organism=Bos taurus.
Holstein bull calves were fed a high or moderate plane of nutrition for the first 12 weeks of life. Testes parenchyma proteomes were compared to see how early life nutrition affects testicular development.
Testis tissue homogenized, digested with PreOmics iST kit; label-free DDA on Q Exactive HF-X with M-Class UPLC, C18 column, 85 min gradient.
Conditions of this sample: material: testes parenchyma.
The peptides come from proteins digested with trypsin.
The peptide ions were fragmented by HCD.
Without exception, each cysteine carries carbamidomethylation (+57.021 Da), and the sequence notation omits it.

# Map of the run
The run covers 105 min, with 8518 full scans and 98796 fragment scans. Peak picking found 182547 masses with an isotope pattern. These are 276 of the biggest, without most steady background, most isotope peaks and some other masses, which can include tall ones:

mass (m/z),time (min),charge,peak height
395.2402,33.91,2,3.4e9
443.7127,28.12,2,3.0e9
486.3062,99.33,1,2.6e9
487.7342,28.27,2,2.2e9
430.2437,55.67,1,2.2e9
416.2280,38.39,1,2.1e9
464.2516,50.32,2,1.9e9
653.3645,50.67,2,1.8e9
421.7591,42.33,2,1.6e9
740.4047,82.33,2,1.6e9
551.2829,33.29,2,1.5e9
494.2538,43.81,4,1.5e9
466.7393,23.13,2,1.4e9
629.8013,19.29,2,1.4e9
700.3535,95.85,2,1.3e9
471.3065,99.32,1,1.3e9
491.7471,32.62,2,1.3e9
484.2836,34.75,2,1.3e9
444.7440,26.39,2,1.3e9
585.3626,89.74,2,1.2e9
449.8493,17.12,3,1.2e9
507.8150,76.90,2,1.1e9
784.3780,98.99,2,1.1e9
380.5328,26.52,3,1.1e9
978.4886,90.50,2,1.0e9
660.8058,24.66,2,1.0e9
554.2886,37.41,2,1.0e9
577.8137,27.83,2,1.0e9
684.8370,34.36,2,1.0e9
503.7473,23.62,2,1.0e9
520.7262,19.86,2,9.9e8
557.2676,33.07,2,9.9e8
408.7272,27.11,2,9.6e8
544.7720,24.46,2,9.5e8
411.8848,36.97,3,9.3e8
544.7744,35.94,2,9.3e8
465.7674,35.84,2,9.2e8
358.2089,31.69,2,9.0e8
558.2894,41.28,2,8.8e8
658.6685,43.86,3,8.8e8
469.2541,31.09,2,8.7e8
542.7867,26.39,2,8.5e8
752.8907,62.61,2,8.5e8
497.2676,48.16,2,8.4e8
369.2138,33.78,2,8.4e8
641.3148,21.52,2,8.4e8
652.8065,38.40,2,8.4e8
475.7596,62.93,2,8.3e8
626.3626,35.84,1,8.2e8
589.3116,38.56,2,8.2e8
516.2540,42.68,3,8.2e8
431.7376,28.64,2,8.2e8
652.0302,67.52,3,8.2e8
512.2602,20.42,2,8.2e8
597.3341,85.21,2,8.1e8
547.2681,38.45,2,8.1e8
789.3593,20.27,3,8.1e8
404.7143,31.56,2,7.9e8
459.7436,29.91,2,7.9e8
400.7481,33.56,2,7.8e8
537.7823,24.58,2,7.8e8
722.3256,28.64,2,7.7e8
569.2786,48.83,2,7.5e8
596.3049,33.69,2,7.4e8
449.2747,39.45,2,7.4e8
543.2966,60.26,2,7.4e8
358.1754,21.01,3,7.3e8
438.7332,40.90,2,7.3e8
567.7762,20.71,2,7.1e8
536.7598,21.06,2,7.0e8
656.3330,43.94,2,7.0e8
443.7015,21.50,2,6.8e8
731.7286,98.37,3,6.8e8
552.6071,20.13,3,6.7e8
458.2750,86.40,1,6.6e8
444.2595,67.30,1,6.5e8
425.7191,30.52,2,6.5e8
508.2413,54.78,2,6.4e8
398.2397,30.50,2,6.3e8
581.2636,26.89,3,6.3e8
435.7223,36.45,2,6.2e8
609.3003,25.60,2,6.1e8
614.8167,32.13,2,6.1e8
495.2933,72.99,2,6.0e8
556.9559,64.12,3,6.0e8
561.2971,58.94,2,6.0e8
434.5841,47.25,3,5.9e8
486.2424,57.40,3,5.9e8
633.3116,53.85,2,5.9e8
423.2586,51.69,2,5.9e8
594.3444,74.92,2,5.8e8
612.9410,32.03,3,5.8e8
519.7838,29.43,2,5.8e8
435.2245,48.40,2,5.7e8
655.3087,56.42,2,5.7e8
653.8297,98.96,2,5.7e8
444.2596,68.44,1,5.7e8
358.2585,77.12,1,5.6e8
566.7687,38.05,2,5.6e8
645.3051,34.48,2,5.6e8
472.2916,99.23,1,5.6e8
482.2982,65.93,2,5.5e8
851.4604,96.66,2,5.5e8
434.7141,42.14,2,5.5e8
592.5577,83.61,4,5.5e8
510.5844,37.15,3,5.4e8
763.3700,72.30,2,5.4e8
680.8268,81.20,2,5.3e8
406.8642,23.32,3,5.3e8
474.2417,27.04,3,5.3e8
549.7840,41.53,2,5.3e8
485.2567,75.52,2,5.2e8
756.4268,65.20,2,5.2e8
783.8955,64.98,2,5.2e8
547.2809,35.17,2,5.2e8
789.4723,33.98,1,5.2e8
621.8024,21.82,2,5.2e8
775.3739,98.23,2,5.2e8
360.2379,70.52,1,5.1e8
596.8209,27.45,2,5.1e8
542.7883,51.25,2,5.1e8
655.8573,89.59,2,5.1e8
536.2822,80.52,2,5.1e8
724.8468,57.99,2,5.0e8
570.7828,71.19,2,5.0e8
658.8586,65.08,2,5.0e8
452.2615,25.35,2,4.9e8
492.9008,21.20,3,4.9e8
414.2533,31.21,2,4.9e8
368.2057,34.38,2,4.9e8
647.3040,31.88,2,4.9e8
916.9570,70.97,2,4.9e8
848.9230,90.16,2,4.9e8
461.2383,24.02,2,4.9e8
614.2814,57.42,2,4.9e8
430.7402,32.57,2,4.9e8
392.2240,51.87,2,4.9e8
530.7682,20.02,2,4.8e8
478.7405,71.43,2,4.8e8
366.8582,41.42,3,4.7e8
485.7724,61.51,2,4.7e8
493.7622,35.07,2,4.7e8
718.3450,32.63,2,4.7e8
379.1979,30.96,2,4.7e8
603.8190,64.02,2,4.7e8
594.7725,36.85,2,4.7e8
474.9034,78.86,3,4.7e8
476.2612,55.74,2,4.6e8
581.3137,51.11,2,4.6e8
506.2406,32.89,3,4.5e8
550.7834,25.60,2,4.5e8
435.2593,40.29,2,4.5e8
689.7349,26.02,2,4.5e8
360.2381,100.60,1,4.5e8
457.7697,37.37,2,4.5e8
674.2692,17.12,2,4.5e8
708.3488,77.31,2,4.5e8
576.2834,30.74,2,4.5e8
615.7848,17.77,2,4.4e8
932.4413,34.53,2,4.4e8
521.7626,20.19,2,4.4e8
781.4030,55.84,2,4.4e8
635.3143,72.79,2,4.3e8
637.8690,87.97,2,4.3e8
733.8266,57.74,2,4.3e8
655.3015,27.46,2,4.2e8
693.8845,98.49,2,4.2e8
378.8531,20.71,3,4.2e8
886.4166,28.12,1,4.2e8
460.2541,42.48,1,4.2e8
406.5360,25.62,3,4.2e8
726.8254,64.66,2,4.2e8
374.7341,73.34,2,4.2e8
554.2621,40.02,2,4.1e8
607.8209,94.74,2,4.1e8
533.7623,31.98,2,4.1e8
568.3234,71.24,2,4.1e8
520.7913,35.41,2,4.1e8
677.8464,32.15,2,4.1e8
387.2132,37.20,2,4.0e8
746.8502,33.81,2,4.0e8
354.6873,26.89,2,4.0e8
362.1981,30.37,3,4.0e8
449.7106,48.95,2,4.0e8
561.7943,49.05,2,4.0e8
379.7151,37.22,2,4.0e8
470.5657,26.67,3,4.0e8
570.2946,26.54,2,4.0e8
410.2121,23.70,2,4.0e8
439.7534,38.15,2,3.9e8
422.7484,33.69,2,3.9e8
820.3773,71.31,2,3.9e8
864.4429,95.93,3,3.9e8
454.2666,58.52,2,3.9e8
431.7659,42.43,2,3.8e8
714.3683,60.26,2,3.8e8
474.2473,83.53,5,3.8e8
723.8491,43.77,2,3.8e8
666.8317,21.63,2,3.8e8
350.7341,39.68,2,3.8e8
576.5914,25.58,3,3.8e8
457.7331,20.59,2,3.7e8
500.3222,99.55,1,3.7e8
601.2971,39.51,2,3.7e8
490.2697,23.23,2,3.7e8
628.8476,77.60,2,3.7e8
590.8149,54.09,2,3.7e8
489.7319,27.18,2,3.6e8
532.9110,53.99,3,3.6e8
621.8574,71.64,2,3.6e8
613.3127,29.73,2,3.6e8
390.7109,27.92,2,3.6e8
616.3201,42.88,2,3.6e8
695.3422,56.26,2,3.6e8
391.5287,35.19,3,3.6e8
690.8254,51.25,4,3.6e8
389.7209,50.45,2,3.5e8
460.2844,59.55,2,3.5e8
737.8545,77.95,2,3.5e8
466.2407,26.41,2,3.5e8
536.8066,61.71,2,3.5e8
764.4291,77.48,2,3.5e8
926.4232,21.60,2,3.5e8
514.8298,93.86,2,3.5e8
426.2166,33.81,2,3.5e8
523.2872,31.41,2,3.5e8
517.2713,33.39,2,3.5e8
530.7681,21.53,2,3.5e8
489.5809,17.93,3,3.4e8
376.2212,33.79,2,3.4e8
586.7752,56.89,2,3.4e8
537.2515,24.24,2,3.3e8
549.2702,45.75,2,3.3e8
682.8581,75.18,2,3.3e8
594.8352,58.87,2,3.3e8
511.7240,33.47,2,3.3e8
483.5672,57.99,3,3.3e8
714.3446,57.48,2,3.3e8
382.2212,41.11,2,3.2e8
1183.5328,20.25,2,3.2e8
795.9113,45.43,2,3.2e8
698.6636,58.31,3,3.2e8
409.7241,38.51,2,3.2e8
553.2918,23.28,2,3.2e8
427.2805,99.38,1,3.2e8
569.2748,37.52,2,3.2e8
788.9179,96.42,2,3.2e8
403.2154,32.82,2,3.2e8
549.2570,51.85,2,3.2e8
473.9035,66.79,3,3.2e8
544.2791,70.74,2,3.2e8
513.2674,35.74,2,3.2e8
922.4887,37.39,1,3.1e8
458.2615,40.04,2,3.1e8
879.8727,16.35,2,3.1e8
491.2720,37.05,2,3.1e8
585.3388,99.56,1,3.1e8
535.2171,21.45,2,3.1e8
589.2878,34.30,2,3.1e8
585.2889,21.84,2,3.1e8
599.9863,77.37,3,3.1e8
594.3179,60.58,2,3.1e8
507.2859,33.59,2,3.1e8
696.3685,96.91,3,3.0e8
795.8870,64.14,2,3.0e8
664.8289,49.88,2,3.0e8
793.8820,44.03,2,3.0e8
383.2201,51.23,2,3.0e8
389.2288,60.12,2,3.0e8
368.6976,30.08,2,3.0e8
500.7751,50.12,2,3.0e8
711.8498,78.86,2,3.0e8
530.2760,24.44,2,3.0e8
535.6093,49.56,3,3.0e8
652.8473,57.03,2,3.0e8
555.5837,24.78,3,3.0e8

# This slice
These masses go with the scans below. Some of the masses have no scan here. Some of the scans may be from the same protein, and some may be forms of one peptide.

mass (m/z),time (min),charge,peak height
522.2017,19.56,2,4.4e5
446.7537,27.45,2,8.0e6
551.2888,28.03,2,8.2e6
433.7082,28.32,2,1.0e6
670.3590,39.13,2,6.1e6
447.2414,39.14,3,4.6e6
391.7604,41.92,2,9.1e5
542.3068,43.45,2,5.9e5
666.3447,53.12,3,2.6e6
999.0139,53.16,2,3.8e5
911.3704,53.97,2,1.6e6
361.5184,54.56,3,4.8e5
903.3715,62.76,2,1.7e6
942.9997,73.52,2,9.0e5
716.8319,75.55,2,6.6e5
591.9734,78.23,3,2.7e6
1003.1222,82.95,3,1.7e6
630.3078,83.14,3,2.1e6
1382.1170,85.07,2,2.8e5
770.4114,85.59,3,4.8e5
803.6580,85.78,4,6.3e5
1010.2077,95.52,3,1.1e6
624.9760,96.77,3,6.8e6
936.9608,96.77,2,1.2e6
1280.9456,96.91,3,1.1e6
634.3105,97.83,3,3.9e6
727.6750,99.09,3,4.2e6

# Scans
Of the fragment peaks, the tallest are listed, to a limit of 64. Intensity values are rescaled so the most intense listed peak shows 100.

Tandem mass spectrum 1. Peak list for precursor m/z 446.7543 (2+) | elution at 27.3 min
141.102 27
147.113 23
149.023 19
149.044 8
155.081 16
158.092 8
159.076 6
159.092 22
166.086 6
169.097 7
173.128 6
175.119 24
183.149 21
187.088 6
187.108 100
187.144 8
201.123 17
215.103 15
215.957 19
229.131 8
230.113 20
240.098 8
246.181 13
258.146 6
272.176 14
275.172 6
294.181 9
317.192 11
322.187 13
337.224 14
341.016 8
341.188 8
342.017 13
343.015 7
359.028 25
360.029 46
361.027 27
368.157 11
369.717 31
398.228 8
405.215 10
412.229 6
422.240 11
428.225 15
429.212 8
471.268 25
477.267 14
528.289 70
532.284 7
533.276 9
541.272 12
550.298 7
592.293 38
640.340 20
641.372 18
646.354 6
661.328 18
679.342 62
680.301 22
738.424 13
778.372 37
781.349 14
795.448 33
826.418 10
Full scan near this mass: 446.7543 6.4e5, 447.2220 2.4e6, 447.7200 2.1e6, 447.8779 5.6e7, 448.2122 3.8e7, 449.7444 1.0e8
Leading candidate: PGPIGPAGAR 90% / SLGRGAFGK 5%
Annotated peaks for the first candidate:
ion	m/z
b2	155.081
y1-NH3	158.092
y1	175.119
y2-NH3	229.131
y8 2+	369.717
y9 2+	398.228
b5	422.240
y5	471.268
y6	528.289
y7	641.372
y8	738.424
y9	795.448

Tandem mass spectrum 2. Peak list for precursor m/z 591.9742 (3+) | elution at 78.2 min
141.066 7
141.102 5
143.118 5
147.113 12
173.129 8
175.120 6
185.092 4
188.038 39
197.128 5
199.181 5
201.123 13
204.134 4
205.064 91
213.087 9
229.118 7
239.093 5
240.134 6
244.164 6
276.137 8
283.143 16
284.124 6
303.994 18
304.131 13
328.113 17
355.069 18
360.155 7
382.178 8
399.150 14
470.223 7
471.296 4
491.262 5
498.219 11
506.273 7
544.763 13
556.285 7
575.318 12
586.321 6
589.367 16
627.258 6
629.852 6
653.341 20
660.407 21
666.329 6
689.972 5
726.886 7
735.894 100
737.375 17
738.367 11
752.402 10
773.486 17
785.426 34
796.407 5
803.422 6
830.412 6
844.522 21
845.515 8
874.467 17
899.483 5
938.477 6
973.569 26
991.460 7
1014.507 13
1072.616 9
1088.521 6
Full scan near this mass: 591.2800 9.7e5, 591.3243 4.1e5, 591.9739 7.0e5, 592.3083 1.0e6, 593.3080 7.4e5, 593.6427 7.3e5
Leading candidate: GM(+15.99)VPDDAVEALAGSLGKK 99%
Annotated peaks:
ion	m/z
b2-CH4SO	141.066
y1	147.113
internal SL-CO	173.129
internal PD-CO	185.092
internal VP	197.128
internal SL	201.123
b2	205.064
internal PD	213.087
internal VE	229.118
b3-CH4SO	240.134
a3	276.137
b3	304.131
internal PDD	328.113
internal PDDA	399.150
internal PDDAV	498.219
y6	589.367
internal PDDAVE	627.258
y13 2+	629.852
y7	660.407
y15-H2O 2+	726.886
y15 2+	735.894
y8	773.486
y16 2+	785.426
y9	844.522
y10	973.569
Looks chimeric with: APDFVFYAPR, 2+, precursor 591.80. Ions: y1 175.120, b3 284.124, y4 506.273, y5 653.341, y8 1014.507

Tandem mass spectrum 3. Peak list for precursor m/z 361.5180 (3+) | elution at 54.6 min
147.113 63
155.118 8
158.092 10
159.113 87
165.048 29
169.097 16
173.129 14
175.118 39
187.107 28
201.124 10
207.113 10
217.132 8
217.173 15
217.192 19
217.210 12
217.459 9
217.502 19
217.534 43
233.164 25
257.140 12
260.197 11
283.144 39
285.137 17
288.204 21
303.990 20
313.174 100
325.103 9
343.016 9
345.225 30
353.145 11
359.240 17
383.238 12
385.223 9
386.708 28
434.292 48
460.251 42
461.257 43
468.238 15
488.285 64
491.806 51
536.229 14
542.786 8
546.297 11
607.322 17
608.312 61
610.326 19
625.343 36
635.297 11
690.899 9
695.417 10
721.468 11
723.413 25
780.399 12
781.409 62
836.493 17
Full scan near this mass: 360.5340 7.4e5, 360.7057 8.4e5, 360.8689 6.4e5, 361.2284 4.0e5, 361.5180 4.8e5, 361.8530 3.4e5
Leading candidate: FYFHEALR 99%
Annotated peaks:
ion	m/z
y1-NH3	158.092
y1	175.118
a2	283.144
y2	288.204
y5 2+	313.174
y3	359.240
y6 2+	386.708
y7 2+	468.238
y4	488.285
y5-H2O	607.322
y5-NH3	608.312
y5	625.343

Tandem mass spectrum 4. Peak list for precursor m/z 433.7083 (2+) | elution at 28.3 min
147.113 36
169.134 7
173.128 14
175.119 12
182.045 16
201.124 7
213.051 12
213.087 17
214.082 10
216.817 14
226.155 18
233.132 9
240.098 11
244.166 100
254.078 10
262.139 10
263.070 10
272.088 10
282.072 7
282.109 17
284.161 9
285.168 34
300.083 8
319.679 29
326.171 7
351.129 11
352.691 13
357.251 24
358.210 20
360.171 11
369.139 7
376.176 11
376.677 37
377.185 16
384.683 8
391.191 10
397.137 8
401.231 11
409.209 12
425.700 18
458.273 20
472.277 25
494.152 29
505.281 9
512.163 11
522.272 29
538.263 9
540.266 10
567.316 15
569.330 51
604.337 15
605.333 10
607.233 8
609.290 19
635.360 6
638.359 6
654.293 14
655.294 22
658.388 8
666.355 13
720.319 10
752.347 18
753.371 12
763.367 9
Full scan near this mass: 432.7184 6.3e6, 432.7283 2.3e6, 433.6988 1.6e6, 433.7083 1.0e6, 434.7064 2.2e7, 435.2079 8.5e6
Leading candidate: DM(+15.99)VFPNK 85%
Annotated peaks:
ion	m/z
y1	147.113
b2	263.070
y3	358.210
y4	505.281
y5	604.337

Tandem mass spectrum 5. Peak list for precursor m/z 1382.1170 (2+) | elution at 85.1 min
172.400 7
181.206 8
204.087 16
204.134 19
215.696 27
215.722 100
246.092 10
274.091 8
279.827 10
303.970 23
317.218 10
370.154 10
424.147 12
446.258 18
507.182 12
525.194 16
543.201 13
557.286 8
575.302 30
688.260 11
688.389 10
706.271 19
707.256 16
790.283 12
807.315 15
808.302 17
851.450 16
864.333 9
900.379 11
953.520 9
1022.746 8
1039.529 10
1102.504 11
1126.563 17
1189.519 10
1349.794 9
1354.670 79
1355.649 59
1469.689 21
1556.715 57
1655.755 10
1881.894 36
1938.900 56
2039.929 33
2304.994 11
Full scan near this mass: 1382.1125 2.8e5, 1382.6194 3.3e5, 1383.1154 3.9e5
Leading candidate: EDNTTYTGPEVSDPMSSTYIEELGK 99%
Annotated peaks:
ion	m/z
y2	204.134
y3	317.218
y4	446.258
b5-H2O	543.201
y5-H2O	557.286
y5	575.302
y6	688.389
b6-H2O	706.271
b6-NH3	707.256
b7-H2O	807.315
b7-NH3	808.302
y7	851.450
b8-H2O	864.333
y9	1039.529
y10	1126.563
y12	1354.670
y13	1469.689
y14	1556.715
y17	1881.894
y18	1938.900
y19	2039.929

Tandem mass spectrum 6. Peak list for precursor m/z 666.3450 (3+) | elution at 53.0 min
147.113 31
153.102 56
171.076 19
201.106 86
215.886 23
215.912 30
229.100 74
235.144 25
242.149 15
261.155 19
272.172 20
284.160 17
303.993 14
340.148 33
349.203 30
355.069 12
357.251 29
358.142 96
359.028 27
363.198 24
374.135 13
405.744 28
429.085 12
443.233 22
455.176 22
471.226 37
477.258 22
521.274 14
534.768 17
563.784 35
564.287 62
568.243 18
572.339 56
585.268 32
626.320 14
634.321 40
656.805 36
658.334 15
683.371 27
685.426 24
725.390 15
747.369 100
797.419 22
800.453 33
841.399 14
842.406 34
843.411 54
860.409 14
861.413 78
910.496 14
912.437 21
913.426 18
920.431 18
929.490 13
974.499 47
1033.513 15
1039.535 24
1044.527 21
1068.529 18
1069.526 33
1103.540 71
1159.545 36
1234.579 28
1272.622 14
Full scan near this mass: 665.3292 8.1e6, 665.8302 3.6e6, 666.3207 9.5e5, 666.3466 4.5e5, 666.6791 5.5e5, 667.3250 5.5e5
Leading candidate: RKPDEVLDDEDIGSAPLK 99%
Annotated peaks:
ion	m/z
y1	147.113
y3	357.251
b6 2+	363.198
b8 2+	477.258
b9 2+	534.768
y6	572.339
b5	626.320
b11 2+	656.805
y7	685.426
b6	725.390
y8	800.453
b16-H2O 2+	860.409
y17-NH3 2+	912.437
y9	929.490
y10	1044.527
b9	1068.529
y11	1159.545
y12	1272.622

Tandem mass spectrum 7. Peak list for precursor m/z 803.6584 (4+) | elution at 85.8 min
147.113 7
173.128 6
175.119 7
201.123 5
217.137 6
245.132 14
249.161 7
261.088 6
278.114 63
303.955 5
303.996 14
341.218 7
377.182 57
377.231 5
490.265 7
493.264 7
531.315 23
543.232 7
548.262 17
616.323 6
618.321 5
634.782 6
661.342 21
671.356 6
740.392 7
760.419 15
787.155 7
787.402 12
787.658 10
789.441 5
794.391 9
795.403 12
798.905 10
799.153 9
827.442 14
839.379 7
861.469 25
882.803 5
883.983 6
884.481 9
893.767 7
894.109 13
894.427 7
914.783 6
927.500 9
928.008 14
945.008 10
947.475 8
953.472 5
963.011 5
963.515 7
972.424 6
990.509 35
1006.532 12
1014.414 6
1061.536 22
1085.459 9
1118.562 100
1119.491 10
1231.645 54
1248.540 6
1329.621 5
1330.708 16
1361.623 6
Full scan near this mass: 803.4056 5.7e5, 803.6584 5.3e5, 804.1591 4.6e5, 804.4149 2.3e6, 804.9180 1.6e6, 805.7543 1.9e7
Leading candidate: DAM(+15.99)TEHALEALSASLGTRKPEPELDPSSIK with an M+2 precursor 90%
Annotated peaks:
ion	m/z
y1	147.113
y9 2+	493.264
y5	531.315
b10 2+	543.232
y12-H2O 2+	661.342
y19 3+	671.356
parent-CH4SO 4+	787.155
parent-CH4SO 4+ isotope	787.402
parent-CH4SO 4+ 2nd isotope	787.658
parent-NH3 4+	798.905
parent-NH3 4+ isotope	799.153
y15 2+	827.442
y25 3+	882.803
y16 2+	883.983
y16 2+ isotope	884.481
b25 3+	893.767
b25 3+ isotope	894.109
y17 2+	927.500
y17 2+ isotope	928.008
y18 2+	963.011
y18 2+ isotope	963.515
y19 2+	1006.532
b9	1014.414
b10	1085.459

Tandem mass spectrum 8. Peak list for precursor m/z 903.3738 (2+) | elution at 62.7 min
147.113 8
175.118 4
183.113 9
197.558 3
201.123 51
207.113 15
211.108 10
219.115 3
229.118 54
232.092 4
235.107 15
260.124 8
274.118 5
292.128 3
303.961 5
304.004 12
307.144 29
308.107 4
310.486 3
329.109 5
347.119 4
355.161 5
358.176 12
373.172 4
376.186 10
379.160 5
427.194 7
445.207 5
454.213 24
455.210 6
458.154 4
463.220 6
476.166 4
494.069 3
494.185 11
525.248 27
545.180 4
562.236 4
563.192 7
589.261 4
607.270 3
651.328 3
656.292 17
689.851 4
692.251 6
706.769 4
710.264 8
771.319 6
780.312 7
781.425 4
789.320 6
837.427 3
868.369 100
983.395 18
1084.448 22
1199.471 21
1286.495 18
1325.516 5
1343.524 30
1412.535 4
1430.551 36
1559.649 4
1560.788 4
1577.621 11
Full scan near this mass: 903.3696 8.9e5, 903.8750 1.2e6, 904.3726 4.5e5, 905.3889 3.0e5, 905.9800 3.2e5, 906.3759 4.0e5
Leading candidate: EVFSGSDTDPDMAFCK 99%
Annotated peaks:
ion	m/z
y1	147.113
a2	201.123
internal FS-CO	207.113
b2-H2O	211.108
internal AF	219.115
b2	229.118
internal SGS	232.092
internal FS	235.107
internal FSG-H2O	274.118
internal FSG	292.128
y2	307.144
internal FC	308.107
internal SGSD	347.119
b3-H2O	358.176
b3	376.186
internal FSGS	379.160
b4-H2O	445.207
y3	454.213
b4	463.220
y4	525.248
internal PDMAF	562.236
b6-H2O	589.261
b6	607.270
y5	656.292
y13-H2O 2+	706.769
y6	771.319
y14-H2O 2+	780.312
y14 2+	789.320
y7	868.369
y8	983.395
y9	1084.448
y10	1199.471
y11	1286.495
y12-H2O	1325.516
y12	1343.524
y13-H2O	1412.535
y13	1430.551
y14	1577.621

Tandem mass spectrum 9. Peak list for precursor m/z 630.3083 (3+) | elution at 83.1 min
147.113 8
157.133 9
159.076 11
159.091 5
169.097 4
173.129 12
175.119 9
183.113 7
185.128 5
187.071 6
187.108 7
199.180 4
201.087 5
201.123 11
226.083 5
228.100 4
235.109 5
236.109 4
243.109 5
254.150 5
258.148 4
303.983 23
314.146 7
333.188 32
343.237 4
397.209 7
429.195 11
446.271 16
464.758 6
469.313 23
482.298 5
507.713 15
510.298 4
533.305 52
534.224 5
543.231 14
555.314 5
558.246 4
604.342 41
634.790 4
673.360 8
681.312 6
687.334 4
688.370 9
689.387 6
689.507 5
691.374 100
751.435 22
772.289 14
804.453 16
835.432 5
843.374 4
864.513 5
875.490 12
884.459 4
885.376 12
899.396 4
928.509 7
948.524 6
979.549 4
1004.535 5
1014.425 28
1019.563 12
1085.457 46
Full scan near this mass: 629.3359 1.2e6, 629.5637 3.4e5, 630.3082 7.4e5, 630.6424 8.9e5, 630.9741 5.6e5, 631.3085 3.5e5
Leading candidate: DAM(+15.99)TEHALEALSASLGTR 99%
Annotated peaks:
ion	m/z
internal AL-CO	157.133
a2	159.076
internal LS-CO	173.129
y1	175.119
internal LS-H2O	183.113
internal AL	185.128
b2	187.071
internal EA	201.087
internal LS	201.123
y5-H2O 2+	258.148
y3	333.188
y4	446.271
b9 2+	507.713
y5	533.305
b10-H2O 2+	534.224
b10 2+	543.231
y6	604.342
y7-H2O	673.360
y7	691.374
b7	772.289
y8	804.453
y9	875.490
b8	885.376
y10	1004.535
b9	1014.425
b10	1085.457
Looks chimeric with: APLDIPVPDPVK, 2+, precursor 630.86. Ions: y1 147.113, b2 169.097, b4 397.209, y5 555.314, y7 751.435, y8 864.513, y9 979.549

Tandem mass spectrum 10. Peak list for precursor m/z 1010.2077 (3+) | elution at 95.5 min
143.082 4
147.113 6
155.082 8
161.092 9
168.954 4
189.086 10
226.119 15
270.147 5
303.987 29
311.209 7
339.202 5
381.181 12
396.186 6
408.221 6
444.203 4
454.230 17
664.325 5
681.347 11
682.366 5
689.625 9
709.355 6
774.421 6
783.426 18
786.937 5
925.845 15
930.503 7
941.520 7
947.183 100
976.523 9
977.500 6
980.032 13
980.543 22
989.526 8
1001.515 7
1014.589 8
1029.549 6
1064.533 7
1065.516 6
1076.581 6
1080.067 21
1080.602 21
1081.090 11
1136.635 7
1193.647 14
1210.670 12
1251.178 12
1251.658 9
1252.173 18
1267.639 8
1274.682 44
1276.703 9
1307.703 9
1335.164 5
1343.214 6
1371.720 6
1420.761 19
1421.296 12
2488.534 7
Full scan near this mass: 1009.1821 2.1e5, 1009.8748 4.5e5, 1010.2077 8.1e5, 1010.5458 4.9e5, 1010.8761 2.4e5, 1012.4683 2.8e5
Leading candidate: TSPGALDNITVVTADGKLPLNQISQISM(+15.99)K with an M+1 precursor 99%
Annotated peaks:
ion	m/z
y1	147.113
a2	161.092
b2	189.086
internal PGA	226.119
internal PGAL	339.202
y3	381.181
b5-H2O	396.186
internal PGALD	454.230
y6	709.355
y14 2+	786.937
y17 2+	930.503
y27 3+	947.183
y18 2+	980.032
y19 2+	1029.549
y9	1064.533
y21 2+	1136.635
y22 2+	1193.647
y11-CH4SO	1210.670
y23 2+	1251.178
b13-H2O	1251.658
y11	1274.682
y24 2+	1307.703
y25 2+	1343.214
y26 2+	1371.720

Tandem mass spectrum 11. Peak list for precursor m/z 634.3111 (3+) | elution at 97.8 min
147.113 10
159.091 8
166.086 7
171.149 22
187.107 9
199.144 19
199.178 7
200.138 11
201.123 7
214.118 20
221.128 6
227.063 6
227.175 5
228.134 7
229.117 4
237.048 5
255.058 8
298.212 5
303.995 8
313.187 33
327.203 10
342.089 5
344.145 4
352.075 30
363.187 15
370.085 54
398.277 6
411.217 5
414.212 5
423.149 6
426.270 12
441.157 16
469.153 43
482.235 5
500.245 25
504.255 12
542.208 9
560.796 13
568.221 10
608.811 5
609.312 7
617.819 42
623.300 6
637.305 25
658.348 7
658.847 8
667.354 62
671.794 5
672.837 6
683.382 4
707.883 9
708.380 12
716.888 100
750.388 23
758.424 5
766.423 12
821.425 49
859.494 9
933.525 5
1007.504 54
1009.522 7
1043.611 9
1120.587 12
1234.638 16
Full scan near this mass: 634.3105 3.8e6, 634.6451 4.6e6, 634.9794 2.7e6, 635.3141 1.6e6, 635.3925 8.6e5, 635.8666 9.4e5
Leading candidate: none found

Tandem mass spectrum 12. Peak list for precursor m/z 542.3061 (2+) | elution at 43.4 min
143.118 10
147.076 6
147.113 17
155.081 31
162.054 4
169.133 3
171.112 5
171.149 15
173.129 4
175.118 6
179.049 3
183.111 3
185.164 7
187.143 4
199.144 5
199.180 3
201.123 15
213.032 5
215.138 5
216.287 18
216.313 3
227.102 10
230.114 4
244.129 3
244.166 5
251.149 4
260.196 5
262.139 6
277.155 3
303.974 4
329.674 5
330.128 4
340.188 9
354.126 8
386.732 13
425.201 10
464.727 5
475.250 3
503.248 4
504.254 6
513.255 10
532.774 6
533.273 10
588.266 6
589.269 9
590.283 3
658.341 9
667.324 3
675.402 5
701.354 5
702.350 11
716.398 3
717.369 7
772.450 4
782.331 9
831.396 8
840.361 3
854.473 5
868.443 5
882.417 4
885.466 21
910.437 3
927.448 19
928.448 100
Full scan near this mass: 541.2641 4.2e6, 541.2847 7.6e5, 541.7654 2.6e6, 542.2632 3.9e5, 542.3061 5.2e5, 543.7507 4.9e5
Leading candidate: unidentified

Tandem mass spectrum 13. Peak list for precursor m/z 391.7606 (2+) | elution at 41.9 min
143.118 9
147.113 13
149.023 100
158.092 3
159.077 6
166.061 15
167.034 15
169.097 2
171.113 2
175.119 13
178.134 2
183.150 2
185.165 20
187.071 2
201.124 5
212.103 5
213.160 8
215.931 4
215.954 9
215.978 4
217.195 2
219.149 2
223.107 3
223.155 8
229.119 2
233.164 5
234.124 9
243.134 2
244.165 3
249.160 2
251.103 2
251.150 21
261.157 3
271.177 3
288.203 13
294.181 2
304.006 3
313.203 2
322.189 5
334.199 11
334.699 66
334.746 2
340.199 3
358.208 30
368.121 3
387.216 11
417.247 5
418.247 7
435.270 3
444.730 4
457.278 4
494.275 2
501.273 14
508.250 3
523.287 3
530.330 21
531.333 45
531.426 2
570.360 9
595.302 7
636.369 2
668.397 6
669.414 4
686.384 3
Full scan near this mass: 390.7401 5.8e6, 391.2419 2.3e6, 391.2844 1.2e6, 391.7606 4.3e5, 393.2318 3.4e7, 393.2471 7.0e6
Leading candidate: IVLVPNK 90%
Annotated peaks:
ion	m/z
y1	147.113
a2	185.165
b2	213.160
y2	261.157
y3-H2O	340.199
y3	358.208
y4	457.278
y5	570.360

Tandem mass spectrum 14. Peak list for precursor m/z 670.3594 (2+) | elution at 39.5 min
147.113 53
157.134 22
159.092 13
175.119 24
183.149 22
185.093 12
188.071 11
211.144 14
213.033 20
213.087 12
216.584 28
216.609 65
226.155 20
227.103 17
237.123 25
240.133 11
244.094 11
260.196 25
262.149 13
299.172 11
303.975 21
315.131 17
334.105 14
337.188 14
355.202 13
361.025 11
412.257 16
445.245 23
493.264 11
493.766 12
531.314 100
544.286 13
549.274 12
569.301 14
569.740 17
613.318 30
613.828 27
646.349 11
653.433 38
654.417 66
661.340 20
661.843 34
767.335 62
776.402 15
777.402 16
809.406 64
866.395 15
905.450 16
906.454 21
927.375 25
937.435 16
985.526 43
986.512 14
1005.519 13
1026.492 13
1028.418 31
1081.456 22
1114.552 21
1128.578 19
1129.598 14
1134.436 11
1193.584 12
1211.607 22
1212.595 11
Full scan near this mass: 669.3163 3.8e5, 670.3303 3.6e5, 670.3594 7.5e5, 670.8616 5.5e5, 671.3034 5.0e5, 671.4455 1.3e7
Leading candidate: KPEPELDPSSIK 99%
Annotated peaks:
ion	m/z
y1	147.113
b2	226.155
y2	260.196
b3-H2O	337.188
b3	355.202
y9 2+	493.264
y9 2+ isotope	493.766
y5	531.314
y10-NH3 2+	549.274
y6	646.349
parent-NH3 2+	661.843
b7	809.406
b8	906.454
y9	985.526
y10	1114.552
y11	1211.607

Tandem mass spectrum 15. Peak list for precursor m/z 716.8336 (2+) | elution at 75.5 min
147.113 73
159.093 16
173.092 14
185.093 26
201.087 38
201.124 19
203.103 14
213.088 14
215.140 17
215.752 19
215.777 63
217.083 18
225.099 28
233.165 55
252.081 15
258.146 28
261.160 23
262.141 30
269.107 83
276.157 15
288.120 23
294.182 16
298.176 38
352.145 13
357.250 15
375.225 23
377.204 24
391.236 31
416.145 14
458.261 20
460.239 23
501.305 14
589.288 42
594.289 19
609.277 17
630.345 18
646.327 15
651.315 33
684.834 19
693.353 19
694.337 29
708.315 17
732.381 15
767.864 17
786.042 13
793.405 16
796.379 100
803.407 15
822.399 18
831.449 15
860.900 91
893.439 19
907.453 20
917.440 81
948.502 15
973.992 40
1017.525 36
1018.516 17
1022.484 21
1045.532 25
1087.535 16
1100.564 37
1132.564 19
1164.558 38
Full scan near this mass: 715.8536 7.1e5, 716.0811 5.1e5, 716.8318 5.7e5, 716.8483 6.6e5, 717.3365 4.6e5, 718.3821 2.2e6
Leading candidate: MHM(+15.99)WVEDILDK 99%
Annotated peaks:
ion	m/z
y1	147.113
imm(W)	159.093
y2	262.141
b2	269.107
b3-CH4SO	352.145
y3	375.225
b3	416.145
y10 2+	651.315
parent-CH4SO 2+	684.834
parent-NH3 2+	708.315
y6	732.381
y7	831.449
y8	1017.525
y9-CH4SO	1100.564
y9	1164.558
Looks chimeric with: DELHVVEAEAM(+15.99)NYEGSPIK, 3+, precursor 716.34. Ions: y3 357.250, y5 501.305, b5 594.289, y6 630.345, b7 822.399, b8 893.439, y8 907.453, b9 1022.484

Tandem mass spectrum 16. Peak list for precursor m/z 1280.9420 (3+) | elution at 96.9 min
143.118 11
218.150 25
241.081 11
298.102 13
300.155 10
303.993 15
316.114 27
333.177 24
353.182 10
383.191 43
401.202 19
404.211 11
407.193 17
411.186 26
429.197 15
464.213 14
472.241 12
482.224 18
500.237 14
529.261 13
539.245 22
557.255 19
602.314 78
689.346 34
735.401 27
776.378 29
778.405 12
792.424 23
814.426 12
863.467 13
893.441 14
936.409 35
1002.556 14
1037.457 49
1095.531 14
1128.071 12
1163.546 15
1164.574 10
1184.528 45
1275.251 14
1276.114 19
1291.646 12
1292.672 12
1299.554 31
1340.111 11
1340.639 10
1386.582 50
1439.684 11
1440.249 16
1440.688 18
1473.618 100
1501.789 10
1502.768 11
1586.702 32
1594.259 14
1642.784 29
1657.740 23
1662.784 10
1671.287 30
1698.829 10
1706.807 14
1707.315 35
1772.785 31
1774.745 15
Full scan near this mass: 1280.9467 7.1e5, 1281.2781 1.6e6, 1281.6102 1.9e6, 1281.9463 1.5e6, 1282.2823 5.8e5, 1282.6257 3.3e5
Leading candidate: EEGIAGPPPDSLKPLGPNDAIDALSSDFTCSSPTADAK 99%
Annotated peaks:
ion	m/z
y2	218.150
b2-H2O	241.081
b3-H2O	298.102
internal EGI	300.155
b3	316.114
y3	333.177
a4	401.202
y4	404.211
internal PPPD	407.193
b4-H2O	411.186
b4	429.197
a5	472.241
b5-H2O	482.224
b5	500.237
a6	529.261
b6-H2O	539.245
b6	557.255
y6	602.314
y7	689.346
y8	776.378
y9	936.409
y10	1037.457
b23 2+	1128.071
y11	1184.528
b13	1291.646
y12	1299.554
y13	1386.582
y28 2+	1439.684
y14	1473.618
b15	1501.789
y15	1586.702
y31 2+	1594.259
y32 2+	1642.784
y16	1657.740
y33-NH3 2+	1662.784
y33 2+	1671.287
y34 2+	1706.807
y34 2+ isotope	1707.315

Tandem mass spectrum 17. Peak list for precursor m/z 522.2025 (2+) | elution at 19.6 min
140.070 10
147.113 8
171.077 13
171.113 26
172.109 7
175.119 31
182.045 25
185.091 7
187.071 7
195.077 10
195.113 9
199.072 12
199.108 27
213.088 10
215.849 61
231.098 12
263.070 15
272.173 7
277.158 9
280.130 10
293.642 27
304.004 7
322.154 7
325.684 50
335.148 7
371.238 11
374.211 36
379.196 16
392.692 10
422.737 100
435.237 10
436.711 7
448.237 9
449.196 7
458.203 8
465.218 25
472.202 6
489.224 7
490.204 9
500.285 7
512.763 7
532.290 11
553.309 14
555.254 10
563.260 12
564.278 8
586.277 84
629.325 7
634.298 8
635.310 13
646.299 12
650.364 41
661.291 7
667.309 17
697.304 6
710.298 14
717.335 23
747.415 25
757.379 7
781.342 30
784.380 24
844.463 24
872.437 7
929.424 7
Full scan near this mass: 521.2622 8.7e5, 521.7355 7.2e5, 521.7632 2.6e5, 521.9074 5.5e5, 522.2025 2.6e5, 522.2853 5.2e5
Leading candidate: DM(+15.99)AM(+15.99)DICR 90%
Annotated peaks:
ion	m/z
y1	175.119
b2-CH4SO	199.072
b2	263.070
y2	335.148
y3	448.237
parent-CH4SO 2+	490.204
y4	563.260
y5-CH4SO	646.299
y5	710.298
y6-CH4SO	717.335
y6	781.342

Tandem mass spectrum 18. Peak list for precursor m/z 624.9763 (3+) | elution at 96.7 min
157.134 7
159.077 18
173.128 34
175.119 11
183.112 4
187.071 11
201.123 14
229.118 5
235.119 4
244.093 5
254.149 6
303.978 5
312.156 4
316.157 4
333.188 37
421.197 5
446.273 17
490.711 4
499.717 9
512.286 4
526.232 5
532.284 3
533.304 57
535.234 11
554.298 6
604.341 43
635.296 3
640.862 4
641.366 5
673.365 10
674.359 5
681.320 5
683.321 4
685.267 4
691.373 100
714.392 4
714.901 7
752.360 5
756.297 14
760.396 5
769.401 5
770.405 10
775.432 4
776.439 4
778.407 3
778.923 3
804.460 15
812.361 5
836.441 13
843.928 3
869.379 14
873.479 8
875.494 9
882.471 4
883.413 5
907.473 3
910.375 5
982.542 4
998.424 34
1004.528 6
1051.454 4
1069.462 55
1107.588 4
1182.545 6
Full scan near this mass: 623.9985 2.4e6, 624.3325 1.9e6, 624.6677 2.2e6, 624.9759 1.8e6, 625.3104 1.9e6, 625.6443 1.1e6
Relative to scan 9, the neutral mass is about 16.00 Da lighter. Shared peaks include scan 9's y3, y4, y5, y6, y7, y8, y9 and y10. Shifted by that mass, divided by the ion's charge: scan 9's b7 to 756.297, b8 to 869.379, b9 to 998.424, b9 2+ to 499.717, b10 to 1069.462.
Leading candidate: DAMTEHALEALSASLGTR 99%
Annotated peaks:
ion	m/z
a2	159.077
internal LS-CO	173.128
y1	175.119
internal LS-H2O	183.112
b2	187.071
internal LS	201.123
y3	333.188
y4	446.273
b9-H2O 2+	490.711
b9 2+	499.717
b10-H2O 2+	526.232
y5	533.304
b10 2+	535.234
y6	604.341
b12 2+	635.296
y7-H2O	673.365
b6	685.267
y7	691.373
b7	756.297
y15-H2O 2+	769.401
y15 2+	778.407
y8	804.460
y16 2+	843.928
b8	869.379
y9	875.494
b9	998.424
y10	1004.528
b10-H2O	1051.454
b10	1069.462
b11	1182.545

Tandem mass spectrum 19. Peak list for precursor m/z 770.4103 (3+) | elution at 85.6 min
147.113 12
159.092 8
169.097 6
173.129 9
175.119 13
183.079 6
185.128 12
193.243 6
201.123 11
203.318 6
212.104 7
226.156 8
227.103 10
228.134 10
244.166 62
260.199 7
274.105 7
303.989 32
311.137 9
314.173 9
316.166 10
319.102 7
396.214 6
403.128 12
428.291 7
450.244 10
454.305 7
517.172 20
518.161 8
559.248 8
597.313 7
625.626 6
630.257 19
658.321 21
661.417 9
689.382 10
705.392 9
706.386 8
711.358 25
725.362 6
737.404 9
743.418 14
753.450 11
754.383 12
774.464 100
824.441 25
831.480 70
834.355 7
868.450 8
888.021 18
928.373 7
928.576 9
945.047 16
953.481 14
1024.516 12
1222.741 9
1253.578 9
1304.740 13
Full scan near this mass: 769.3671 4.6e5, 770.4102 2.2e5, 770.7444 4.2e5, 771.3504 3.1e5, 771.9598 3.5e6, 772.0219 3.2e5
Leading candidate: ESGM(+15.99)NLNPEVEGTLIRVPIPK 99%
Annotated peaks:
ion	m/z
y1	147.113
internal NP	212.104
y2-H2O	226.156
internal PE	227.103
internal NL	228.134
y2	244.166
b3	274.105
b4-H2O	403.128
y4	454.305
b5-H2O	517.172
b5-NH3	518.161
b6-H2O	630.257
y12 2+	661.417
y14 2+	774.464
y15 2+	831.480
y16 2+	888.021
y17 2+	945.047
b19-H2O 2+	1024.516
y11	1222.741
Looks chimeric with: ISDQDNDGTLNDAELNFFQR, 3+, precursor 771.35. Ions: y1 175.119, b2 201.123, y3 450.244, y4 597.313, y5 711.358, y6 824.441, y7 953.481

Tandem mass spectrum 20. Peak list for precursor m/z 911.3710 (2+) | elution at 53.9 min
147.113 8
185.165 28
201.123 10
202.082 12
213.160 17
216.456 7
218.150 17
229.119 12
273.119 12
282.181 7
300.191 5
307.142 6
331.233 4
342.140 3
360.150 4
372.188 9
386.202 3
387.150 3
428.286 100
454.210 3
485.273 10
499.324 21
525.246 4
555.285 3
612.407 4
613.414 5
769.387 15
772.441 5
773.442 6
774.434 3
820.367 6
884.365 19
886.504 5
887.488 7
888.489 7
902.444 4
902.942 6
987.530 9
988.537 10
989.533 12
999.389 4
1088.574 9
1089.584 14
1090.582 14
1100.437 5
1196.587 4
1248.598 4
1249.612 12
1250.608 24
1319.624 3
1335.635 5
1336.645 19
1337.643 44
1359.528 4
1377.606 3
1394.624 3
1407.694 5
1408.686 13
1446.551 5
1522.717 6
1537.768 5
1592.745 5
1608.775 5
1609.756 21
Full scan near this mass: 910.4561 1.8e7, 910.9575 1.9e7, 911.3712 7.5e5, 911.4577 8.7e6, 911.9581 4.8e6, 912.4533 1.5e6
Compared with scan 8, this peptide measures about 15.99 Da heavier. The peaks in common include scan 8's b2, y1, y2, y3 and y4. Moved by the same mass: scan 8's y7 to 884.365, y8 to 999.389, y9 to 1100.437, y12 to 1359.528, y13 to 1446.551.
Leading candidate: EVFSGSDTDPDM(+15.99)AFCK 90%
Annotated peaks:
ion	m/z
y1	147.113
a2	201.123
b2	229.119
y2	307.142
y3	454.210
y4	525.246
y7-CH4SO	820.367
y7	884.365
y8	999.389
y9	1100.437
y12	1359.528
y13	1446.551

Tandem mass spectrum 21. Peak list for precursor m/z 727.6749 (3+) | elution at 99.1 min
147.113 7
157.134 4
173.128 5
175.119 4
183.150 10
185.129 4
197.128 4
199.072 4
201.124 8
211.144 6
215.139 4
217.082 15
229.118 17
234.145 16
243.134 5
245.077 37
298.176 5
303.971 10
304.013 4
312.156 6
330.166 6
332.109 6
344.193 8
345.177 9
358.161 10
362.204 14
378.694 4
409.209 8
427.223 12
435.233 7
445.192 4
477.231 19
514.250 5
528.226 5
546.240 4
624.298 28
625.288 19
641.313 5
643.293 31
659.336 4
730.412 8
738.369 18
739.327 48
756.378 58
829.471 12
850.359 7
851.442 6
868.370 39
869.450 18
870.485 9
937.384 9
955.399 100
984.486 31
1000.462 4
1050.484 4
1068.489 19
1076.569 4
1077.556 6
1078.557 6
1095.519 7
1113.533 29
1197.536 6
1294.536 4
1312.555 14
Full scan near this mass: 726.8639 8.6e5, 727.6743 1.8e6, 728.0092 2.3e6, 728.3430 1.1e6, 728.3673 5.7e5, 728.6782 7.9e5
Leading candidate: PLSESELIDELSEDFDQSK 99%
Annotated peaks:
ion	m/z
y1	147.113
internal LS-CO	173.128
a2	183.150
internal SE-H2O	199.072
internal LS	201.124
b2	211.144
internal EL-CO	215.139
internal SE	217.082
internal ID	229.118
y2	234.145
internal EL	243.134
internal DE	245.077
b3	298.176
internal LSE-H2O	312.156
internal LSE	330.166
internal SED	332.109
y3-H2O	344.193
y3-NH3	345.177
internal IDE	358.161
y3	362.204
b4-H2O	409.209
b4	427.223
internal DELS	445.192
y4	477.231
b5	514.250
y5	624.298
b6-H2O	625.288
b6	643.293
b7-H2O	738.369
y6	739.327
b7	756.378
y7-H2O	850.359
y7	868.370
y8-H2O	937.384
y8	955.399
b9	984.486
y9-H2O	1050.484
y9	1068.489
b10-H2O	1095.519
b10	1113.533
y10	1197.536
y11-H2O	1294.536
y11	1312.555

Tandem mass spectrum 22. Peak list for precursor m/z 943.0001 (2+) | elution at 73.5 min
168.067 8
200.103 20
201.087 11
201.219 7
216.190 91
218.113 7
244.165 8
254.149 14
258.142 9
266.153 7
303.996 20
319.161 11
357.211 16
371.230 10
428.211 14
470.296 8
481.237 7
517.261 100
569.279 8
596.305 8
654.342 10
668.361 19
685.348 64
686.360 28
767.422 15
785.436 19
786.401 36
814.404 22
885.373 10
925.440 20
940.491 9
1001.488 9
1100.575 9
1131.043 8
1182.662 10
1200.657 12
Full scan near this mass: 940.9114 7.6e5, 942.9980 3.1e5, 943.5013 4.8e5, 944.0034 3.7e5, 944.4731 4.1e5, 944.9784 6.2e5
Leading candidate: LSAVVSEVVSQTPAPTTQA 99%
Annotated peaks:
ion	m/z
y2-H2O	200.103
y2-NH3	201.087
y2	218.113
a3	244.165
b3-H2O	254.149
internal SAV	258.142
y3	319.161
internal SAVV	357.211
b4	371.230
internal PTTQ	428.211
b5	470.296
y5	517.261
internal PAPTTQ	596.305
b7-H2O	668.361
y7	685.348
b7	686.360
b8-H2O	767.422
b8	785.436
y8	786.401
y10	1001.488
y11	1100.575
b12	1200.657

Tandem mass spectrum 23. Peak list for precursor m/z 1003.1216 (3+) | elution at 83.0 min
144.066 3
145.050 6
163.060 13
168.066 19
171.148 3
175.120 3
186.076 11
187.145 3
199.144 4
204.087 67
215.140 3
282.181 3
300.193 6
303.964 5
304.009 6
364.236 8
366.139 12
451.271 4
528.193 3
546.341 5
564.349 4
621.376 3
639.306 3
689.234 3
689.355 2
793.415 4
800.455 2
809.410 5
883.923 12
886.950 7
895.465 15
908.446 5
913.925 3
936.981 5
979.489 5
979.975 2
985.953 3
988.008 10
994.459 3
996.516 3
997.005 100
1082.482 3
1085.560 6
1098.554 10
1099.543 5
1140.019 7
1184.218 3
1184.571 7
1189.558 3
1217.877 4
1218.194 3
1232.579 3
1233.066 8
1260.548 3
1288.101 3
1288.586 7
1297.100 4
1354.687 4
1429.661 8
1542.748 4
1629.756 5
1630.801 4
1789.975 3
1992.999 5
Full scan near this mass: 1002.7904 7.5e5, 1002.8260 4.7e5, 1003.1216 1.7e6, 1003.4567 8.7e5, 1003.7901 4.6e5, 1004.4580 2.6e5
Leading candidate: LLHSLGGDDYLGLFN(+1216.42)R with an M+1 precursor 90%
Annotated peaks:
ion	m/z
HexNAc fragment	144.066
HexNAc-2H2O	168.066
y1	175.120
HexNAc-H2O	186.076
HexNAc	204.087
b3	364.236
HexHexNAc	366.139
b4	451.271
Hex2HexNAc	528.193
b5-H2O	546.341
b5	564.349
b6	621.376
b8	793.415
Y0 2+	895.465
b9	908.446
y8-H2O	979.489
Y1 2+	997.005
Y2 2+	1098.554
b13	1354.687
Y1	1992.999

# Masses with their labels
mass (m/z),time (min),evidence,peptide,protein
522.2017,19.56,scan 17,DM(+15.99)AM(+15.99)DICR,PLOD3
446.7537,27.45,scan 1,PGPIGPAGAR,-
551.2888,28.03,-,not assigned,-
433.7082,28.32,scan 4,DM(+15.99)VFPNK,TERF2
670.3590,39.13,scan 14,KPEPELDPSSIK,Calpastatin (Q9XSX1)
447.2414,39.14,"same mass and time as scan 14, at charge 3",KPEPELDPSSIK,Calpastatin (Q9XSX1)
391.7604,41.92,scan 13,IVLVPNK,CYP27A1
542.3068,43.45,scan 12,not assigned,-
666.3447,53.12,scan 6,RKPDEVLDDEDIGSAPLK,BSG
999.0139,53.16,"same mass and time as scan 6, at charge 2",RKPDEVLDDEDIGSAPLK,BSG
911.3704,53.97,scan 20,EVFSGSDTDPDM(+15.99)AFCK,PLOD3
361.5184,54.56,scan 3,FYFHEALR,TERF2
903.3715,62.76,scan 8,EVFSGSDTDPDMAFCK,PLOD3
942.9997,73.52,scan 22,LSAVVSEVVSQTPAPTTQA,Calpastatin (Q9XSX1)
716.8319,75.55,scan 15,MHM(+15.99)WVEDILDK,PCYOX1
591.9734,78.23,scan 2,GM(+15.99)VPDDAVEALAGSLGKK,Calpastatin (Q9XSX1)
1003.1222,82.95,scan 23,LLHSLGGDDYLGLFN(+1216.42)R with an M+1 precursor,PCYOX1
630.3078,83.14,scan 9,DAM(+15.99)TEHALEALSASLGTR,Calpastatin (Q9XSX1)
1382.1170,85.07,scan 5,EDNTTYTGPEVSDPMSSTYIEELGK,Calpastatin (Q9XSX1)
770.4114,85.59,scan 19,ESGM(+15.99)NLNPEVEGTLIRVPIPK,MRRF
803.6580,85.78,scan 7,DAM(+15.99)TEHALEALSASLGTRKPEPELDPSSIK with an M+2 precursor,Calpastatin (Q9XSX1)
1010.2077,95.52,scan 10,TSPGALDNITVVTADGKLPLNQISQISM(+15.99)K with an M+1 precursor,MRRF
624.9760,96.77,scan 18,DAMTEHALEALSASLGTR,Calpastatin (Q9XSX1)
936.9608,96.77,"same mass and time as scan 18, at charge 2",DAMTEHALEALSASLGTR,Calpastatin (Q9XSX1)
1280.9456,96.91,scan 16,EEGIAGPPPDSLKPLGPNDAIDALSSDFTCSSPTADAK,Calpastatin (Q9XSX1)
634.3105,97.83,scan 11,not assigned,-
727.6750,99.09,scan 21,PLSESELIDELSEDFDQSK,Calpastatin (Q9XSX1)

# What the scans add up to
- Scans 2, 5, 7, 9, 14, 16, 18, 21 and 22: 8 peptides of Calpastatin (Q9XSX1). These scans cover residues 242-266, 282-319, 355-384, 433-451, 498-515 and 606-624 of its 786 residues.
- Scans 3 and 4: 2 peptides of Telomeric repeat-binding factor 2 (TERF2, A0AAA9SI19). These scans cover residues 101-108 and 395-401 of its 583 residues.
- Scans 8, 17 and 20: 2 peptides of procollagen-lysine 5-dioxygenase (PLOD3, F1MET0). These scans cover residues 386-393 and 493-508 of its 751 residues.
- Scans 10 and 19: 2 peptides of Ribosome-recycling factor, mitochondrial (MRRF, Q0VCQ4). These scans cover residues 111-139 and 164-184 of its 262 residues.
- Scans 15 and 23: 2 peptides of Prenylcysteine oxidase 1 (PCYOX1, F1N2K1). These scans cover residues 155-165 and 185-200 of its 508 residues.